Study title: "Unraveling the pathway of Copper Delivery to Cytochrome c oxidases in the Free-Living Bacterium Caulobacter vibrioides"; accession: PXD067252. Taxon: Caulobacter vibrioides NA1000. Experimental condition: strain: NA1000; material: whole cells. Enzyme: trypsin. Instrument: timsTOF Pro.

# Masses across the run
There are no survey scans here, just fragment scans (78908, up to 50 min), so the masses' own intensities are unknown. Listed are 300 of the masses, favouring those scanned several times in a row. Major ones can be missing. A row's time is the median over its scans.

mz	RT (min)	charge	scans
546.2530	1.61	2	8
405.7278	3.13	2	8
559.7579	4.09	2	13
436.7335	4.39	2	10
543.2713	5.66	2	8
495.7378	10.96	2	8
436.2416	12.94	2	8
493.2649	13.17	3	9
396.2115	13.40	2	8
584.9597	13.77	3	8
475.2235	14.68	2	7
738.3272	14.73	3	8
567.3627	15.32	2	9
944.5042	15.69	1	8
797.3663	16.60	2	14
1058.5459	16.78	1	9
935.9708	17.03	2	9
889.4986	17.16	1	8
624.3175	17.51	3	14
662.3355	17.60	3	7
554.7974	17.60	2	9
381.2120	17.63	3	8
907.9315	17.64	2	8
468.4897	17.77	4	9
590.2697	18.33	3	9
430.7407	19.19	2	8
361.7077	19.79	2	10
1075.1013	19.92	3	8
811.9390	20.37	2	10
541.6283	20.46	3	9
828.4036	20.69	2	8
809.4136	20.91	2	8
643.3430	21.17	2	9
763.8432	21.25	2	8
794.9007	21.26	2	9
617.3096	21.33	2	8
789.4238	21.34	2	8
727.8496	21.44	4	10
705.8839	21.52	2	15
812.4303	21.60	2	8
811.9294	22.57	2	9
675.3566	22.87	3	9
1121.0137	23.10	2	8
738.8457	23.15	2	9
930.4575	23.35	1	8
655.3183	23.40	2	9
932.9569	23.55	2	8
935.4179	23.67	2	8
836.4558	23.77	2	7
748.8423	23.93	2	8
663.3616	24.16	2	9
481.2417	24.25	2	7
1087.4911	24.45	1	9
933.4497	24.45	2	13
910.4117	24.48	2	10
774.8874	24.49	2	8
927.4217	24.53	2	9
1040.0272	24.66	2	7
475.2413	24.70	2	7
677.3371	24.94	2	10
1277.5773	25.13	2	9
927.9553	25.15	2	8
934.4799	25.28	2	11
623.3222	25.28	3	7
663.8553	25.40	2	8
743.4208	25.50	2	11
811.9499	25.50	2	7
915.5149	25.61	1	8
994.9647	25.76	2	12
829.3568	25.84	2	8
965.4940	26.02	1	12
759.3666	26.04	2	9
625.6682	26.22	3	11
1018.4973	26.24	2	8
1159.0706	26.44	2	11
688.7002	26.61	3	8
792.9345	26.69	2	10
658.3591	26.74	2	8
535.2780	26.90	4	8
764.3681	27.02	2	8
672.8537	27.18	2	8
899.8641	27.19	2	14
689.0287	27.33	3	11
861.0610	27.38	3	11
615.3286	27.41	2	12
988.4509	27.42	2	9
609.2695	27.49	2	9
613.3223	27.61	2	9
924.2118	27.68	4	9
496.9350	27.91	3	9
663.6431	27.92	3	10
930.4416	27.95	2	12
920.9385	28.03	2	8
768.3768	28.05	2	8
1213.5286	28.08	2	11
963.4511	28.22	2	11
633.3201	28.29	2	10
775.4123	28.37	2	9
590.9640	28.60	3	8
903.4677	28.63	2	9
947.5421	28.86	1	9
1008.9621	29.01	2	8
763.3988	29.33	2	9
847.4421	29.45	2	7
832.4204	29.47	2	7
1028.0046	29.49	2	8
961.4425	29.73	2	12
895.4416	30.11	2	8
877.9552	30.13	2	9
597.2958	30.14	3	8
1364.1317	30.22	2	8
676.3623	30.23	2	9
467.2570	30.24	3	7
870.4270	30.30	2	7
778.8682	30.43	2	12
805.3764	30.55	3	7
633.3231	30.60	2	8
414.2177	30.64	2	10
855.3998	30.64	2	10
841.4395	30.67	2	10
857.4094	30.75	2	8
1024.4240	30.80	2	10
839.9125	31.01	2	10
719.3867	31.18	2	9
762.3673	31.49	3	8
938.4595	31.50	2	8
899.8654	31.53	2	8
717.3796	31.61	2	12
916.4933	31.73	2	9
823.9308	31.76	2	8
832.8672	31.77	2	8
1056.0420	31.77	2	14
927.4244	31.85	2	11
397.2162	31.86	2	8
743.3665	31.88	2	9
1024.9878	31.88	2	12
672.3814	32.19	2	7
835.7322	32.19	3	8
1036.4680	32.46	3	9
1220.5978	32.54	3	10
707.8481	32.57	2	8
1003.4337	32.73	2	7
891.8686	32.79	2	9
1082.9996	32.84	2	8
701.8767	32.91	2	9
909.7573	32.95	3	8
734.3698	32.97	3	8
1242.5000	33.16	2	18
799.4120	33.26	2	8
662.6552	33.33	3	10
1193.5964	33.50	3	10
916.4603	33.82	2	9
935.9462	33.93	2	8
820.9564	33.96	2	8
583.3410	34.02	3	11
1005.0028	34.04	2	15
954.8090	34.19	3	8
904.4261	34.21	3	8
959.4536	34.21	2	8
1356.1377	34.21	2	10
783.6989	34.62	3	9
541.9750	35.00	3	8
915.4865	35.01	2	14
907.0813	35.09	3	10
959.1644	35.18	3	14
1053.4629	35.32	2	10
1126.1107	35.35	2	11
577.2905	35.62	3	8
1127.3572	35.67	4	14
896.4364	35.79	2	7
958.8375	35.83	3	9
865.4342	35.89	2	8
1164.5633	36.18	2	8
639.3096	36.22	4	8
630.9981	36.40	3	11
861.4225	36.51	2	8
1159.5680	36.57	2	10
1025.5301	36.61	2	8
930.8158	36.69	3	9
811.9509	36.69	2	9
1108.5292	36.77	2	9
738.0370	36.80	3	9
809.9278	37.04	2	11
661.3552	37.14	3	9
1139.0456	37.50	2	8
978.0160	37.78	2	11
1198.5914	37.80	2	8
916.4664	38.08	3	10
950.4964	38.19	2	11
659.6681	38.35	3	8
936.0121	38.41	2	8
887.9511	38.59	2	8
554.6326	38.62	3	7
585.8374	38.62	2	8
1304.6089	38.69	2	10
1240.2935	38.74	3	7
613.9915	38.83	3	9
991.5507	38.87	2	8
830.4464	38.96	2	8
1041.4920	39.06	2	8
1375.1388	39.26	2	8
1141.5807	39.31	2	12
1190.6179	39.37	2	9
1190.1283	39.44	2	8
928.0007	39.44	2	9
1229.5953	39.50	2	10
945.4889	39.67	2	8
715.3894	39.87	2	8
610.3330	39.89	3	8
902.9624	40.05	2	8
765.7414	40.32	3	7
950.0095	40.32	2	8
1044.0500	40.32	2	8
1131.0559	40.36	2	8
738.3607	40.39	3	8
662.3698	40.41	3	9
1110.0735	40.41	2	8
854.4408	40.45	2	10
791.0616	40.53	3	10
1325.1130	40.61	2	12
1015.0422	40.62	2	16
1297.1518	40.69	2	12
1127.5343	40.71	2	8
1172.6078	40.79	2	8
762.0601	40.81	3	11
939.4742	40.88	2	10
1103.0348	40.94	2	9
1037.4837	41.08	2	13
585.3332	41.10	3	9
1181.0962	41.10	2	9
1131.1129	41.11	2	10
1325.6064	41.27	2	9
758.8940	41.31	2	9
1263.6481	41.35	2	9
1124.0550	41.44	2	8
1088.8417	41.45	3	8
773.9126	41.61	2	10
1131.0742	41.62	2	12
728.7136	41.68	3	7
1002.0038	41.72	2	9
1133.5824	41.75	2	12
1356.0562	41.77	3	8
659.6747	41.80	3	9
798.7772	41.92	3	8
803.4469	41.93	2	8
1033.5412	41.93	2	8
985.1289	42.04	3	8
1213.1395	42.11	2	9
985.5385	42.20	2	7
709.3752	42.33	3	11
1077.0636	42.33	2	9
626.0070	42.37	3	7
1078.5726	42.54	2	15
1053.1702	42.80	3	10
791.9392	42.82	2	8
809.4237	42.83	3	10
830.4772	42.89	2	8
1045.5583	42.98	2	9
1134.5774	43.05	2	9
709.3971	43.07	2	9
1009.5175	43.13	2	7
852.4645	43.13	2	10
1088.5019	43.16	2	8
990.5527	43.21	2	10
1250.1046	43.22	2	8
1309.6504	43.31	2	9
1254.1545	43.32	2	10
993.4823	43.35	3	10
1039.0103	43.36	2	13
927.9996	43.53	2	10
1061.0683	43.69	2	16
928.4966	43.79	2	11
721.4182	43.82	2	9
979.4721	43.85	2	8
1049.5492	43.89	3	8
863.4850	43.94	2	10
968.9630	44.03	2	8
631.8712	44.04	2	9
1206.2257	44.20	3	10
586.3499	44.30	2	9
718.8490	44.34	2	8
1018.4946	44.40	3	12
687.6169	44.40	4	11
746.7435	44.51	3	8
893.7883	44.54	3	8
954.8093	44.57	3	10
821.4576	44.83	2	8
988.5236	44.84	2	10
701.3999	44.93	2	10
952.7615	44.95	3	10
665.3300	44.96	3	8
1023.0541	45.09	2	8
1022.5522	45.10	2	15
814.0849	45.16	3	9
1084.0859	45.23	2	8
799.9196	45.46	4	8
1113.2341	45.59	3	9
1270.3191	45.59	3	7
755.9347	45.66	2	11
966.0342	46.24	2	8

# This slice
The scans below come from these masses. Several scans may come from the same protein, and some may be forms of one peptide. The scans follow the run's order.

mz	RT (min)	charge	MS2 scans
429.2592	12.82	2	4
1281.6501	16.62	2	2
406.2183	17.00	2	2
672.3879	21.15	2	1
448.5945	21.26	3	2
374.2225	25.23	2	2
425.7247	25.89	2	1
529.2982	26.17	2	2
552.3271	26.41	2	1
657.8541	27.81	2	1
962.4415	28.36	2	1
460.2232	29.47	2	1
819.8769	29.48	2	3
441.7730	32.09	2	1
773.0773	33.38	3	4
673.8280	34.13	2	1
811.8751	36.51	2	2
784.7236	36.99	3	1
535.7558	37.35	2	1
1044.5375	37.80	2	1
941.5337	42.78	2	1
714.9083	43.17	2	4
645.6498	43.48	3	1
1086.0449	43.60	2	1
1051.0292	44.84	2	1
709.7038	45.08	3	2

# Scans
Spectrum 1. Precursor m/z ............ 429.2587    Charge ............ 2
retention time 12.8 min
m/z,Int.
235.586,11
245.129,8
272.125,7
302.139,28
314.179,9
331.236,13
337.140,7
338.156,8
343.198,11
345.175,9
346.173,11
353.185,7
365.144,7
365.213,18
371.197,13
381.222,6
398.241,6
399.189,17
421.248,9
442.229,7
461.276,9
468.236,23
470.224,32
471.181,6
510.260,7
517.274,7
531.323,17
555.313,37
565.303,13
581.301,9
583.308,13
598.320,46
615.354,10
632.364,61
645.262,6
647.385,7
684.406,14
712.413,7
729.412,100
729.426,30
Top candidate: KPTAEALK
Probability: 0.99
From: Elongation factor 4 (lepA, B8H2Z7)
Marked peaks: y3 +ALK = 331.236 | y5 +AE = 531.323 | y6 +T = 632.364 | y7 +P = 729.412 | y7(2+) = 365.213 | b4 = 398.241 | b6 +EA = 598.320 | b5-17 = 510.260 | b6-17 = 581.301 | int AEA = 272.125 | int PTAE = 399.189 | int PTAEA = 470.224 | int PTAEAL = 583.308

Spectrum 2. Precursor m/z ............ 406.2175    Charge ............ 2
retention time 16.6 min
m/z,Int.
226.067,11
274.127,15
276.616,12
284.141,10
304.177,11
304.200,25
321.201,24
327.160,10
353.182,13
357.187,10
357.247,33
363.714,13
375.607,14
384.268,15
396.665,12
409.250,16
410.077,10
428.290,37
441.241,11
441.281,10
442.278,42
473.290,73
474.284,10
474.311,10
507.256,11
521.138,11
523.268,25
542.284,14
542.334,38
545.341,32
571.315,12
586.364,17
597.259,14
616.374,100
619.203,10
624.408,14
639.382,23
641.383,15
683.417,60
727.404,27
Top candidate: GDPNAPLK
Probability: 0.99
From: Elongation factor 4 (lepA, B8H2Z7)
Marked peaks: y3 +PLK = 357.247 | y4 +A = 428.290 | y5 +N = 542.334 | y6 +P = 639.382

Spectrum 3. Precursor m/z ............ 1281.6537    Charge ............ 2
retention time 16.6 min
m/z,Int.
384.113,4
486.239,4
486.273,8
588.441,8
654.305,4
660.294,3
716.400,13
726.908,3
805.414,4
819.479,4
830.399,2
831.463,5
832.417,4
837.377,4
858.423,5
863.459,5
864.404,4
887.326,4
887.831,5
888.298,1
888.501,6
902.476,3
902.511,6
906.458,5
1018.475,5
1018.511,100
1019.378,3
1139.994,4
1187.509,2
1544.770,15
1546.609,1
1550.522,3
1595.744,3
Top candidate: AM(ox)VVYDLPLNEVVFDFYDRLK
Probability: 0.30
Alternative assignments: FGIMLREVATGQERELAPSWDR as its M+1 isotope, 0.20
The evidence is split between these peptides.
From: Elongation factor 4 (lepA, B8H2Z7), if the peptide is right
Marked peaks (first sequence): y12 = 1544.770 | b9 = 1018.511

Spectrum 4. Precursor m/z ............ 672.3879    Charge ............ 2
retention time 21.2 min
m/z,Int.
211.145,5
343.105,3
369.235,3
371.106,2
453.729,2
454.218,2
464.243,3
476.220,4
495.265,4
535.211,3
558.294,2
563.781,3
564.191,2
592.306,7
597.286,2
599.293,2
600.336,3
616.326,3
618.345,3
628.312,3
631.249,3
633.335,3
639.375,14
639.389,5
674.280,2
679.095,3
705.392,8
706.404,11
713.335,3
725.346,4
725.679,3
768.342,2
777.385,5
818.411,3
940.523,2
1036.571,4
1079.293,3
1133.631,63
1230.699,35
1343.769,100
Top candidate: LPPPKGDPNAPLK
Probability: 0.90
From: Elongation factor 4 (lepA, B8H2Z7)
Marked peaks: y6 = 639.389 | y10 = 1036.571 | y11 +P = 1133.631 | y12 +P = 1230.699 | b2 +LP = 211.145 | b7 = 705.392 | precursor = 1343.769 | int PPPKGD = 592.306

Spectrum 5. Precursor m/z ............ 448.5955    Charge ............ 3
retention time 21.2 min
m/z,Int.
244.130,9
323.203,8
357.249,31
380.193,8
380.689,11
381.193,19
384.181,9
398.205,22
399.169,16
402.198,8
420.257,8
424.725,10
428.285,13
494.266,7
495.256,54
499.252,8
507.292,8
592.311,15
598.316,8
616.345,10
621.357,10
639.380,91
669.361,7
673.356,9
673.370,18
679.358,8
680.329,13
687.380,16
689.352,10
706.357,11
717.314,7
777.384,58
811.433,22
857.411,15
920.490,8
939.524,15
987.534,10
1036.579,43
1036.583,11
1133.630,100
Same neutral mass as scan 4, at another charge and at about the same time. The peaks in common include scan 4's y6, y10 and y11.
Top candidate: LPPPKGDPNAPLK
Probability: 0.99
From: Elongation factor 4 (lepA, B8H2Z7)
Marked peaks: y3 +PLK = 357.249 | y4 +A = 428.285 | y6 +PN = 639.380 | y8 +GD = 811.433 | y9 +K = 939.524 | y10 +P = 1036.579 | y11 +P = 1133.630 | b10 = 987.534 | b10(2+) = 494.266 | b7-18 = 687.380 | int PNAP = 380.193 | int PKGD = 398.205 | int PPPK = 420.257 | int PPKGD = 495.256 | int PPPKGD = 592.311

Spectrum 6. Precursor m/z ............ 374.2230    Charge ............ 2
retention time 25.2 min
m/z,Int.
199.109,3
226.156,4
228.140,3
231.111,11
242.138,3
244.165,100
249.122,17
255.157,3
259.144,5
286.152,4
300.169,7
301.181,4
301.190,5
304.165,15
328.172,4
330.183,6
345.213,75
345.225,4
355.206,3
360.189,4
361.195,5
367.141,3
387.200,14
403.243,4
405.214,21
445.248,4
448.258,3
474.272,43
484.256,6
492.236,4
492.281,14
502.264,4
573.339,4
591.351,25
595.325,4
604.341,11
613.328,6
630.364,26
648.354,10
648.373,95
Top candidate: VGVFTPK
Probability: 0.99
From: Elongation factor 4 (lepA, B8H2Z7)
Marked peaks: y2 +PK = 244.165 | y3 +T = 345.213 | y4 +F = 492.281 | y5 +V = 591.351 | y6 +G = 648.373 | y2-18 = 226.156 | y4-18 = 474.272 | y5-18 = 573.339 | y6-18 = 630.364 | int TP = 199.109 | int FT-18 = 231.111 | int FT = 249.122 | int GVF = 304.165 | int GVFT = 405.214

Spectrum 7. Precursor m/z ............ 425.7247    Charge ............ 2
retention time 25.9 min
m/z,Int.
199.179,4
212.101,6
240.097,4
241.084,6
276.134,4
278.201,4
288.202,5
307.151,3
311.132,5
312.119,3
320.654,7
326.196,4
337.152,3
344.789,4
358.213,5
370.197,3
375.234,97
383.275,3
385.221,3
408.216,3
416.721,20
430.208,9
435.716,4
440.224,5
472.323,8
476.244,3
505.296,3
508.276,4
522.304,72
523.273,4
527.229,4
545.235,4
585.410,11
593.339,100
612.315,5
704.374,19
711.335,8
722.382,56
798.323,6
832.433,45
Top candidate: DAAAAYIR
Probability: 0.40
From: Bacteriophage P4 integrase (CCNA_00480, A0A0H3C4S6), if the peptide is right
Marked peaks: y2 +IR = 288.202 | y4 +AY = 522.304 | y5 +A = 593.339 | b3-18 = 240.097 | b4-18 = 311.132 | b6-18 = 545.235 | precursor-18(2+) = 416.721

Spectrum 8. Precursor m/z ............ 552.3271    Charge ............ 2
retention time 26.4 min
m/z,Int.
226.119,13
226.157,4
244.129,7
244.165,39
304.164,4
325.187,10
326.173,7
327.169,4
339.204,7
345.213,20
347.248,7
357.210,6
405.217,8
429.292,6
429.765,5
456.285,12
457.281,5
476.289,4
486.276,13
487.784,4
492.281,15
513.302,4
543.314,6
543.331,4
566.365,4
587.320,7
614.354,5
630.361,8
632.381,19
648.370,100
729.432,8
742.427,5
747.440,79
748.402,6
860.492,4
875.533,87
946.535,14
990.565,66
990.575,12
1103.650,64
Relative to scan 6, the neutral mass is about 356.21 Da heavier. Shared peaks include scan 6's y2, y3, y4 and y6.
Top candidate: IDKVGVFTPK
Probability: 0.99
From: Elongation factor 4 (lepA, B8H2Z7)
Marked peaks: y2 +PK = 244.165 | y3 +T = 345.213 | y4 +F = 492.281 | y6 +GV = 648.370 | y7 +V = 747.440 | y8 +K = 875.533 | y9 +D = 990.565 | b3 +IDK = 357.210 | b4 +V = 456.285 | b5 +G = 513.302 | b8 +VFT = 860.492 | y6-18 = 630.361 | y7-18 = 729.432 | b3-18 = 339.204 | precursor-18(2+) = 543.314 | precursor = 1103.650 | int DK = 244.129 | int GVF = 304.164

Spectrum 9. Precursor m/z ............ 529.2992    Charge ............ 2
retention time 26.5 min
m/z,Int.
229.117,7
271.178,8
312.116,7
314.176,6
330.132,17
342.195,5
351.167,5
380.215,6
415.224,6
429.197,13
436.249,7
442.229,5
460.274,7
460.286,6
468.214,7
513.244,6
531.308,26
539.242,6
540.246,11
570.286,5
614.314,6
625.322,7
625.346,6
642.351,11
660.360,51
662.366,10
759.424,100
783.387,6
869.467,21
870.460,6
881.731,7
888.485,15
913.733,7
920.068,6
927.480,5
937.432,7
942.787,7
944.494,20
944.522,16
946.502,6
Top candidate: LGQVEAELAK
Probability: 0.99
From: 2-hydroxychromene-2-carboxylate isomerase (CCNA_00680, A0A0H3C7J7)
Marked peaks: y4 = 460.274 | y5 +A = 531.308 | y6 +E = 660.360 | y7 +V = 759.424 | y7(2+) = 380.215 | y9 +GQ = 944.494 | y6-18 = 642.351 | y8-18 = 869.467 | y8-17 = 870.460 | y9-17 = 927.480 | a3 = 271.178 | int VE = 229.117 | int VEAE = 429.197

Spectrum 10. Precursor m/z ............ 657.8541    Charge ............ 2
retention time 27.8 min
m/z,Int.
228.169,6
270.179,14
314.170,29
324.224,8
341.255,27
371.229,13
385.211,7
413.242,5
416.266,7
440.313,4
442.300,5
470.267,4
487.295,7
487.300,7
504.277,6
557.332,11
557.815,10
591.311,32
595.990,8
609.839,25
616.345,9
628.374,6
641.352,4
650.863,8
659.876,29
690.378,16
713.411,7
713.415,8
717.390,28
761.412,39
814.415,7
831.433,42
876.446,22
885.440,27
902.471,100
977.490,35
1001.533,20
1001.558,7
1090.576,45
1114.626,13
Top candidate: AELVANTEAAVAR
Probability: 0.99
From: 2-hydroxychromene-2-carboxylate isomerase (CCNA_00680, A0A0H3C7J7)
Marked peaks: y4 = 416.266 | y5 +A = 487.300 | y6 +E = 616.345 | y7 +T = 717.390 | y8 +N = 831.433 | y9 +A = 902.471 | y10 +V = 1001.533 | y11 +L = 1114.626 | y11(2+) = 557.815 | b3 +AEL = 314.170 | b4 +V = 413.242 | y8-17 = 814.415 | y9-17 = 885.440

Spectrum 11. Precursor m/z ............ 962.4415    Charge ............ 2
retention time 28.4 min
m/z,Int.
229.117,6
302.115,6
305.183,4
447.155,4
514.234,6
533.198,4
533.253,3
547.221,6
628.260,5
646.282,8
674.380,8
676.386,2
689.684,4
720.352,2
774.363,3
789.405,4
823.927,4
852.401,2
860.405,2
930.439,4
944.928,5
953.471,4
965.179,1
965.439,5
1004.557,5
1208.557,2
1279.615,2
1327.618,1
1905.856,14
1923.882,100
Top candidate: EMSAQVLDNM(ox)DIEKER
Probability: 0.90
From: Elongation factor 4 (lepA, B8H2Z7)
Marked peaks: y5 = 674.380 | y6 +D = 789.405 | b5 = 547.221 | b6 +V = 646.282 | precursor-64(2+) = 930.439 | precursor = 1923.882

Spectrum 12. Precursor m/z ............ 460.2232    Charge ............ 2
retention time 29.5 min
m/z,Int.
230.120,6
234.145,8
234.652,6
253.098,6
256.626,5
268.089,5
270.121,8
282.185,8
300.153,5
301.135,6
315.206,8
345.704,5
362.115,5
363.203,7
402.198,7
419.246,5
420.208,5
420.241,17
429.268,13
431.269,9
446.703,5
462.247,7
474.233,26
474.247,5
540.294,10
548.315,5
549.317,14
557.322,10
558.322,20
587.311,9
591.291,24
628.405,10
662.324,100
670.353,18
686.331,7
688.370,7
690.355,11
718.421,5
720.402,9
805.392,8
Top candidate: AWAETWR
Probability: 0.90
From: O-antigen acetylase (CCNA_00353, A0A0H3C538)
Marked peaks: y3 +TWR = 462.247 | y4 +E = 591.291 | y5 +A = 662.324

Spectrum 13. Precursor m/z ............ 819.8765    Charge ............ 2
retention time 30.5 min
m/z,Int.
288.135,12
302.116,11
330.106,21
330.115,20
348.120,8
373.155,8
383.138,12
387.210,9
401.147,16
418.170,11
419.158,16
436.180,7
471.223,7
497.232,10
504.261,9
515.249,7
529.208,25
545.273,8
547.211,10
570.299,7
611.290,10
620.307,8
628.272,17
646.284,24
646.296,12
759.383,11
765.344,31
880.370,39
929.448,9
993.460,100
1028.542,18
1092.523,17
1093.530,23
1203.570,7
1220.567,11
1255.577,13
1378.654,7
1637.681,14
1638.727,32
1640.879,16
Top candidate: EMSAQVLDNM(ox)DIEK
Probability: 0.99
From: Elongation factor 4 (lepA, B8H2Z7)
Marked peaks: y4 = 504.261 | y6 +NM(ox) = 765.344 | y7 +D = 880.370 | y8 +L = 993.460 | y8(2+) = 497.232 | y9 +V = 1092.523 | y10 +Q = 1220.567 | y12 +SA = 1378.654 | b3 +EMS = 348.120 | b4 +A = 419.158 | b5 +Q = 547.211 | b6 +V = 646.284 | b7 +L = 759.383 | y10-17 = 1203.570 | b3-18 = 330.115 | b4-18 = 401.147 | b5-18 = 529.208 | b6-18 = 628.272 | precursor = 1638.727

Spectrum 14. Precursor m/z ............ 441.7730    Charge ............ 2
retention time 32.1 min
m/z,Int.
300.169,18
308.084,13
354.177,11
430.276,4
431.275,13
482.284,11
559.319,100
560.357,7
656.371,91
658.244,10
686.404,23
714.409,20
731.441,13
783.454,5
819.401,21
Top candidate: LLPEIAAR
Probability: 0.90
From: 2-hydroxychromene-2-carboxylate isomerase (CCNA_00680, A0A0H3C7J7)
Marked peaks: y4 = 430.276 | y5 +E = 559.319 | y6 +P = 656.371 | y3-17 = 300.169

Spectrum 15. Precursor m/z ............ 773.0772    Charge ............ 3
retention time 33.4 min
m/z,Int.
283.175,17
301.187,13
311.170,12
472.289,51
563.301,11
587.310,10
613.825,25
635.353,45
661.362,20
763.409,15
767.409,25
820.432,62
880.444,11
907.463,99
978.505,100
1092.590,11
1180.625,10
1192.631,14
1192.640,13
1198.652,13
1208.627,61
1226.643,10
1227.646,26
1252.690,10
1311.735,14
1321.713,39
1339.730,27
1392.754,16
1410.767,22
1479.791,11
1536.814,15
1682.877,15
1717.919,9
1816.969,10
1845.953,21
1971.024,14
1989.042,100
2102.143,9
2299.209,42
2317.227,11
Top candidate: no confident match
Some peaks fit a peptide that may have been co-isolated: GASINGVKPTAQTIASGQYPLSR/3 at m/z 772.75, with y4 = 472.289 | y5 = 635.353 | y6 = 763.409 | y7 = 820.432 | y8 = 907.463 | y9 = 978.505 | y11 = 1192.631 | y16 = 1717.919

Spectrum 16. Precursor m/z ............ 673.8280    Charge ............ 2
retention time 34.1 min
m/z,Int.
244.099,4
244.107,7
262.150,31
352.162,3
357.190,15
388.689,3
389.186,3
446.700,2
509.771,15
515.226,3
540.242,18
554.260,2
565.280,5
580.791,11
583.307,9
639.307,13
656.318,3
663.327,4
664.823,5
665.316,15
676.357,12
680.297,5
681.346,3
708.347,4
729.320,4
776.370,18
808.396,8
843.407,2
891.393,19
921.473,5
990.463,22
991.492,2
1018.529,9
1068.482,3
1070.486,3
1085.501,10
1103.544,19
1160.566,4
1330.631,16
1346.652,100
Top candidate: no reliable match

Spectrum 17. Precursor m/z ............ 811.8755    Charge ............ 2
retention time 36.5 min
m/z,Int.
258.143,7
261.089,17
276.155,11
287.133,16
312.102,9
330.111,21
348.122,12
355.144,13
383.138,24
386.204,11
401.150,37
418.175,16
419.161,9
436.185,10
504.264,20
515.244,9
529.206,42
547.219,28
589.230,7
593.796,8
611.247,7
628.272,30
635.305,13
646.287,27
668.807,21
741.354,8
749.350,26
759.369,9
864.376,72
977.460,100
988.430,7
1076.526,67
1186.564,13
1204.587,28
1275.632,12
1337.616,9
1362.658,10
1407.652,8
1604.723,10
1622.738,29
Relative to scan 13, this peptide measures about 16.00 Da lighter. Recurring here: scan 13's b3, b4, b5, b6, b7 and y4. Shifted by that mass: scan 13's y6 to 749.350, y7 to 864.376, y8 to 977.460, y9 to 1076.526, y10 to 1204.587.
Top candidate: EMSAQVLDNMDIEK
Probability: 0.99
From: Elongation factor 4 (lepA, B8H2Z7)
Marked peaks: y2 +EK = 276.155 | y4 +DI = 504.264 | y5 +M = 635.305 | y6 +N = 749.350 | y7 +D = 864.376 | y8 +L = 977.460 | y9 +V = 1076.526 | y10 +Q = 1204.587 | y11 +A = 1275.632 | y12 +S = 1362.658 | b2 +EM = 261.089 | b3 +S = 348.122 | b4 +A = 419.161 | b5 +Q = 547.219 | b6 +V = 646.287 | b7 +L = 759.369 | b9 +DN = 988.430 | y2-18 = 258.143 | y10-18 = 1186.564 | y10-18(2+) = 593.796 | b3-18 = 330.111 | b4-18 = 401.150 | b5-18 = 529.206 | b6-18 = 628.272 | b7-18 = 741.354 | precursor = 1622.738 | int SAQ = 287.133 | int SAQV = 386.204 | int MSAQ = 418.175

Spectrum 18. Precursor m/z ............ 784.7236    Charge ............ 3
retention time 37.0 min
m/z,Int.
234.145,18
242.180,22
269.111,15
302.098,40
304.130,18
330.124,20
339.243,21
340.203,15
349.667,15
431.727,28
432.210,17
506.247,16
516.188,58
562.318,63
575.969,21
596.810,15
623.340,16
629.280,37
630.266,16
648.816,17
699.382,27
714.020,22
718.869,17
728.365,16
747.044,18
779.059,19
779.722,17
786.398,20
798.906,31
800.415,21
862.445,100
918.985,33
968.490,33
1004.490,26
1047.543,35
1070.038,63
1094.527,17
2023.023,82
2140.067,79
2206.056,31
Top candidate: DVDADIKPLMGYTAYHSQLSK
Probability: 0.90
From: DUF1800 domain-containing protein (CCNA_02497, A0A0H3CAT6)
Marked peaks: y2 +SK = 234.145 | y5 +SQL = 562.318 | y6 +H = 699.382 | y7 +Y = 862.445 | y7(2+) = 431.727 | y16(2+) = 918.985 | y18 +AD = 2023.023 | b3 +DVD = 330.124 | b5 +AD = 516.188 | b6 +I = 629.280 | b20 = 2206.056 | b20-18(2+) = 1094.527 | precursor-17(3+) = 779.059 | int DAD = 302.098

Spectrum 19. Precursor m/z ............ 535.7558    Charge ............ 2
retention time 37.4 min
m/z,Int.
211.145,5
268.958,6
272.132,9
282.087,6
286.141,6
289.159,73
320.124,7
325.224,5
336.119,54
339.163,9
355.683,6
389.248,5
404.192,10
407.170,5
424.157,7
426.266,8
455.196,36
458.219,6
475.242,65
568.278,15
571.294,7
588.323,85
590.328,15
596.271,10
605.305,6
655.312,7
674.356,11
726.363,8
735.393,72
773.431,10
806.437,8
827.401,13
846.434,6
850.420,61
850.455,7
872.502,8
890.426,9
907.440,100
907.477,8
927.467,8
Top candidate: YGDFLWNR
Probability: 0.99
From: O-antigen acetylase (CCNA_00353, A0A0H3C538)
Marked peaks: y2 +NR = 289.159 | y3 +W = 475.242 | y4 +L = 588.323 | y5 +F = 735.393 | y6 +D = 850.420 | y7 +G = 907.440 | b3 +YGD = 336.119 | b5 +FL = 596.271 | y2-17 = 272.132 | y3-17 = 458.219 | y4-17 = 571.294 | a5 = 568.278 | int GDF = 320.124

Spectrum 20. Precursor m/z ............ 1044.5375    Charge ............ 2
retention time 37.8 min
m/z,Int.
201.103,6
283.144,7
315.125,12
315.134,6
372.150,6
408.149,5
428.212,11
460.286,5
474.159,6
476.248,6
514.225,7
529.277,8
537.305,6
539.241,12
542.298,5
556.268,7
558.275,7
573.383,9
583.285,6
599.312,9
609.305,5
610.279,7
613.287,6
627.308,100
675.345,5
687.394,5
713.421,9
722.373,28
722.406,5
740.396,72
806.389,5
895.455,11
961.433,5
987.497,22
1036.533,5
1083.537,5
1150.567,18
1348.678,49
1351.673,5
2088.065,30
Top candidate: LDAQGAAIPTYGQDDIAGLAK
Probability: 0.90
From: DUF1800 domain-containing protein (CCNA_02497, A0A0H3CAT6)
Marked peaks: y7 = 687.394 | y10 +GQD = 987.497 | y11 +Y = 1150.567 | y13 +PT = 1348.678 | b4 = 428.212 | b6 +GA = 556.268 | b7 +A = 627.308 | b8 +I = 740.396 | b6-17 = 539.241 | b7-18 = 609.305 | b7-17 = 610.279 | b8-18 = 722.373 | b11-18 = 1083.537 | a7 = 599.312 | int DAQ = 315.125 | int DAQG = 372.150

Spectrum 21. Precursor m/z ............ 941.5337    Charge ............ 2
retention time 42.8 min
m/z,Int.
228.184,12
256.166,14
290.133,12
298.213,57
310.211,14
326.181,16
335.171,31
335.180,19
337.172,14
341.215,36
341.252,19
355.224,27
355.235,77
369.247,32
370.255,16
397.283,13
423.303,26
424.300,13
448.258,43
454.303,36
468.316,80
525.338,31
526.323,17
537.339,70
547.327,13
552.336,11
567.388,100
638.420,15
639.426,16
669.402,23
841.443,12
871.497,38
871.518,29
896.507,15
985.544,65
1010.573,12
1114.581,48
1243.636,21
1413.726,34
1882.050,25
Top candidate: LLAAVVAEENPNLVLMGK as its M+1 isotope
Probability: 0.90
From: Electron transfer flavoprotein subunit beta (CCNA_00764, A0A0H3C4K0)
Marked peaks: y3 +MGK = 335.171 | y4 +L = 448.258 | y5 +V = 547.327 | y8 +PNL = 871.497 | y9 +N = 985.544 | y10 +E = 1114.581 | y11 +E = 1243.636 | y13 +VA = 1413.726 | b3 +LLA = 298.213 | b4 +A = 369.247 | b5 +V = 468.316 | b6 +V = 567.388 | b7 +A = 638.420 | b9 +EE = 896.507 | a4 = 341.252 | int LAA = 256.166 | int AAVV = 341.215 | int LAAV = 355.235 | int PNLVL = 537.339 | b7+i = 639.426

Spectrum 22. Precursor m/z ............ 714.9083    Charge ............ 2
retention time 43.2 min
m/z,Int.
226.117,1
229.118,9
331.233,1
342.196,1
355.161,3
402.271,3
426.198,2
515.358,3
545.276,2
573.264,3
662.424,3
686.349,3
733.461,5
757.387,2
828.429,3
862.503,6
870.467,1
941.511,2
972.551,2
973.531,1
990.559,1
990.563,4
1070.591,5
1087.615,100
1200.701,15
Top candidate: VEIPQEAFIAALK
Probability: 0.99
From: Elongation factor 4 (lepA, B8H2Z7)
Marked peaks: y3 +ALK = 331.233 | y4 +A = 402.271 | y5 +I = 515.358 | y6 +F = 662.424 | y7 +A = 733.461 | y8 +E = 862.503 | y9 +Q = 990.563 | y10 +P = 1087.615 | y11 +I = 1200.701 | b2 +VE = 229.118 | y9-18 = 972.551 | y9-17 = 973.531 | y10-17 = 1070.591 | int PQ = 226.117 | int PQE = 355.161 | int PQEA = 426.198 | int PQEAF = 573.264 | int PQEAFI = 686.349

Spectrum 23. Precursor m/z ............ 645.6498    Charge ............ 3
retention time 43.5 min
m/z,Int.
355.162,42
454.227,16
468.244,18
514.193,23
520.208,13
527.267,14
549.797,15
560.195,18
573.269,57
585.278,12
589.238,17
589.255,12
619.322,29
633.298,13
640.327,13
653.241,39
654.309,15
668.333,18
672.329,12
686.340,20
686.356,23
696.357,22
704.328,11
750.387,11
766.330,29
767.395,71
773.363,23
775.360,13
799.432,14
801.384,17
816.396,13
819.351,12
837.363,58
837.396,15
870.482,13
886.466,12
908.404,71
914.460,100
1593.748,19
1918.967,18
Against scan 22, this peptide measures about 506.13 Da heavier. Shifted by that mass: that scan's y3 to 837.363 (y7 here), y4 to 908.404 (y8 here), y10 to 1593.748 (y14 here).
Top candidate: VEIPQEAFIAALKM(ox)DED
Probability: 0.99
From: Elongation factor 4 (lepA, B8H2Z7)
Marked peaks: y5 = 653.241 | y6 +L = 766.330 | y7 +A = 837.363 | y8 +A = 908.404 | y14 = 1593.748 | b6 = 696.357 | b7 +A = 767.395 | b8 +F = 914.460 | y7-18 = 819.351 | a8 = 886.466 | int PQE = 355.162 | int EIPQ = 468.244 | int KM(ox)DE = 520.208 | int PQEAF = 573.269 | int PQEAFI = 686.356

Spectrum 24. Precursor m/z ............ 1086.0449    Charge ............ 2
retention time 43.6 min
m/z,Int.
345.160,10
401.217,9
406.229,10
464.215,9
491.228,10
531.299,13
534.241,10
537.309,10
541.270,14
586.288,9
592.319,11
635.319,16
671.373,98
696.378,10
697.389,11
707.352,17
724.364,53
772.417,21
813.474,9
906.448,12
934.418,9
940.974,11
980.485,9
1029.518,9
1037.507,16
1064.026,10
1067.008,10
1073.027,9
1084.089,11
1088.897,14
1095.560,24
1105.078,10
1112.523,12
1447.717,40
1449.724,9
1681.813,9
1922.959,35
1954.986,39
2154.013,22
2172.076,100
Top candidate: TFLGASFPAYSAWTPPAGTTK
Probability: 0.90
From: DUF1800 domain-containing protein (CCNA_02497, A0A0H3CAT6)
Marked peaks: y4 = 406.229 | y7 +PPA = 671.373 | y8 +T = 772.417 | y14 = 1447.717 | y16 +SF = 1681.813 | y19 +LGA = 1922.959 | b7 = 724.364 | b4-18 = 401.217 | b10-18 = 1037.507

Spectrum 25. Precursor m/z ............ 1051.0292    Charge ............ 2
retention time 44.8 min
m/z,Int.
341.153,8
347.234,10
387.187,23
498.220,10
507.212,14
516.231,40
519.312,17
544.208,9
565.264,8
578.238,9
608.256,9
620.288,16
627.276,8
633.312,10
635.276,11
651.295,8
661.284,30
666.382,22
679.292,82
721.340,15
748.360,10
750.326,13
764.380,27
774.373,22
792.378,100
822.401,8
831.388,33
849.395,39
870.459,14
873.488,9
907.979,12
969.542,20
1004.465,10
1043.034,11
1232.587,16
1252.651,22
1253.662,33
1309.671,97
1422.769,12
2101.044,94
Top candidate: ATDVEYLGPGEVGFFTASIK
Probability: 0.99
From: Elongation factor 4 (lepA, B8H2Z7)
Marked peaks: y3 +SIK = 347.234 | y5 +TA = 519.312 | y6 +F = 666.382 | y8 +GF = 870.459 | y9 +V = 969.542 | y12 +PGE = 1252.651 | y13 +G = 1309.671 | y14 +L = 1422.769 | b4 = 387.187 | b5 +E = 516.231 | b6 +Y = 679.292 | b7 +L = 792.378 | b8 +G = 849.395 | b5-18 = 498.220 | b6-18 = 661.284 | b7-18 = 774.373 | b8-18 = 831.388 | a6 = 651.295 | a7 = 764.380 | precursor = 2101.044 | int DVEY = 507.212

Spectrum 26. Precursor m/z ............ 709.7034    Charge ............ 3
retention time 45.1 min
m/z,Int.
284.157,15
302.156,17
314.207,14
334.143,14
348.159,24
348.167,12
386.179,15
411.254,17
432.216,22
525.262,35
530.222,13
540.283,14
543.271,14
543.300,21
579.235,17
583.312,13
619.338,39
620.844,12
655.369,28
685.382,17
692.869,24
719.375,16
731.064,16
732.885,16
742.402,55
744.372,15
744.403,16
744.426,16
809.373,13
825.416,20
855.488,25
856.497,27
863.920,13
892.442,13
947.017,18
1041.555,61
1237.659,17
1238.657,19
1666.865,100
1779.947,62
Top candidate: M(ox)SILVNSEPVDALSMLVHR
Probability: 0.99
From: Elongation factor 4 (lepA, B8H2Z7)
Marked peaks: y3 +VHR = 411.254 | y5 +ML = 655.369 | y6 +S = 742.402 | y7 +L = 855.488 | y9 +DA = 1041.555 | y11 +PV = 1237.659 | y11(2+) = 619.338 | y15 = 1666.865 | y16 +L = 1779.947 | y17(2+) +I = 947.017 | b3 +M(ox)SI = 348.159 | y15-17(2+) = 825.416 | b7-17 = 744.372 | int SIL = 314.207 | int PVDALS = 583.312 | y7+i = 856.497 | y11+i = 1238.657

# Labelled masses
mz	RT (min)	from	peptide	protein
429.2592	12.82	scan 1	KPTAEALK	lepA
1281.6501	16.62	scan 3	AM(ox)VVYDLPLNEVVFDFYDRLK (only a guess)	lepA, if the peptide is right
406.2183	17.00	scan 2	GDPNAPLK	lepA
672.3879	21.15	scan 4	LPPPKGDPNAPLK	lepA
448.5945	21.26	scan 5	LPPPKGDPNAPLK	lepA
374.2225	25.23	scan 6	VGVFTPK	lepA
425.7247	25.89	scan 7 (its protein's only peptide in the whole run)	DAAAAYIR (only a guess)	Bacteriophage P4 integrase (A0A0H3C4S6), if the peptide is right (rests on one peptide)
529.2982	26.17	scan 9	LGQVEAELAK	2-hydroxychromene-2-carboxylate isomerase (A0A0H3C7J7)
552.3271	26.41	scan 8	IDKVGVFTPK	lepA
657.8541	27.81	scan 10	AELVANTEAAVAR	2-hydroxychromene-2-carboxylate isomerase (A0A0H3C7J7)
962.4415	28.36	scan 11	EMSAQVLDNM(ox)DIEKER	lepA
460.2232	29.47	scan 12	AWAETWR	O-antigen acetylase (A0A0H3C538)
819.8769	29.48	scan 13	EMSAQVLDNM(ox)DIEK	lepA
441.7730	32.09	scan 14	LLPEIAAR	2-hydroxychromene-2-carboxylate isomerase (A0A0H3C7J7)
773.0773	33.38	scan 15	unassigned	-
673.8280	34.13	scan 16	unassigned	-
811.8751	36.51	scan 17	EMSAQVLDNMDIEK	lepA
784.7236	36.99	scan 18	DVDADIKPLMGYTAYHSQLSK	DUF1800 domain-containing protein (A0A0H3CAT6)
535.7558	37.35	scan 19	YGDFLWNR	O-antigen acetylase (A0A0H3C538)
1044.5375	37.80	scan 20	LDAQGAAIPTYGQDDIAGLAK	DUF1800 domain-containing protein (A0A0H3CAT6)
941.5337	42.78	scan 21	LLAAVVAEENPNLVLMGK as its M+1 isotope	Electron transfer flavoprotein subunit beta (A0A0H3C4K0)
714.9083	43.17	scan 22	VEIPQEAFIAALK	lepA
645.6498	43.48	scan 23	VEIPQEAFIAALKM(ox)DED	lepA
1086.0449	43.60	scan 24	TFLGASFPAYSAWTPPAGTTK	DUF1800 domain-containing protein (A0A0H3CAT6)
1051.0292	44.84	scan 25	ATDVEYLGPGEVGFFTASIK	lepA
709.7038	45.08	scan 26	M(ox)SILVNSEPVDALSMLVHR	lepA

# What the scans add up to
- Scans 1, 2, 4, 5, 6, 8, 11, 13, 17, 22, 23, 25 and 26: 11 peptides of Elongation factor 4 (lepA, B8H2Z7). These scans cover residues 40-55, 185-197, 239-268, 284-291, 488-506 and 586-602 of its 602 residues. Scan 3 may belong here too.
- Scans 9, 10 and 14: 3 peptides of 2-hydroxychromene-2-carboxylate isomerase (CCNA_00680, A0A0H3C7J7). These scans cover residues 32-39, 168-180 and 201-210 of its 211 residues.
- Scans 12 and 19: 2 peptides of O-antigen acetylase (CCNA_00353, A0A0H3C538). These scans cover residues 72-79 and 349-355 of its 364 residues.
- Scans 18, 20 and 24: 3 peptides of DUF1800 domain-containing protein (CCNA_02497, A0A0H3CAT6). These scans cover residues 246-266 and 288-329 of its 601 residues.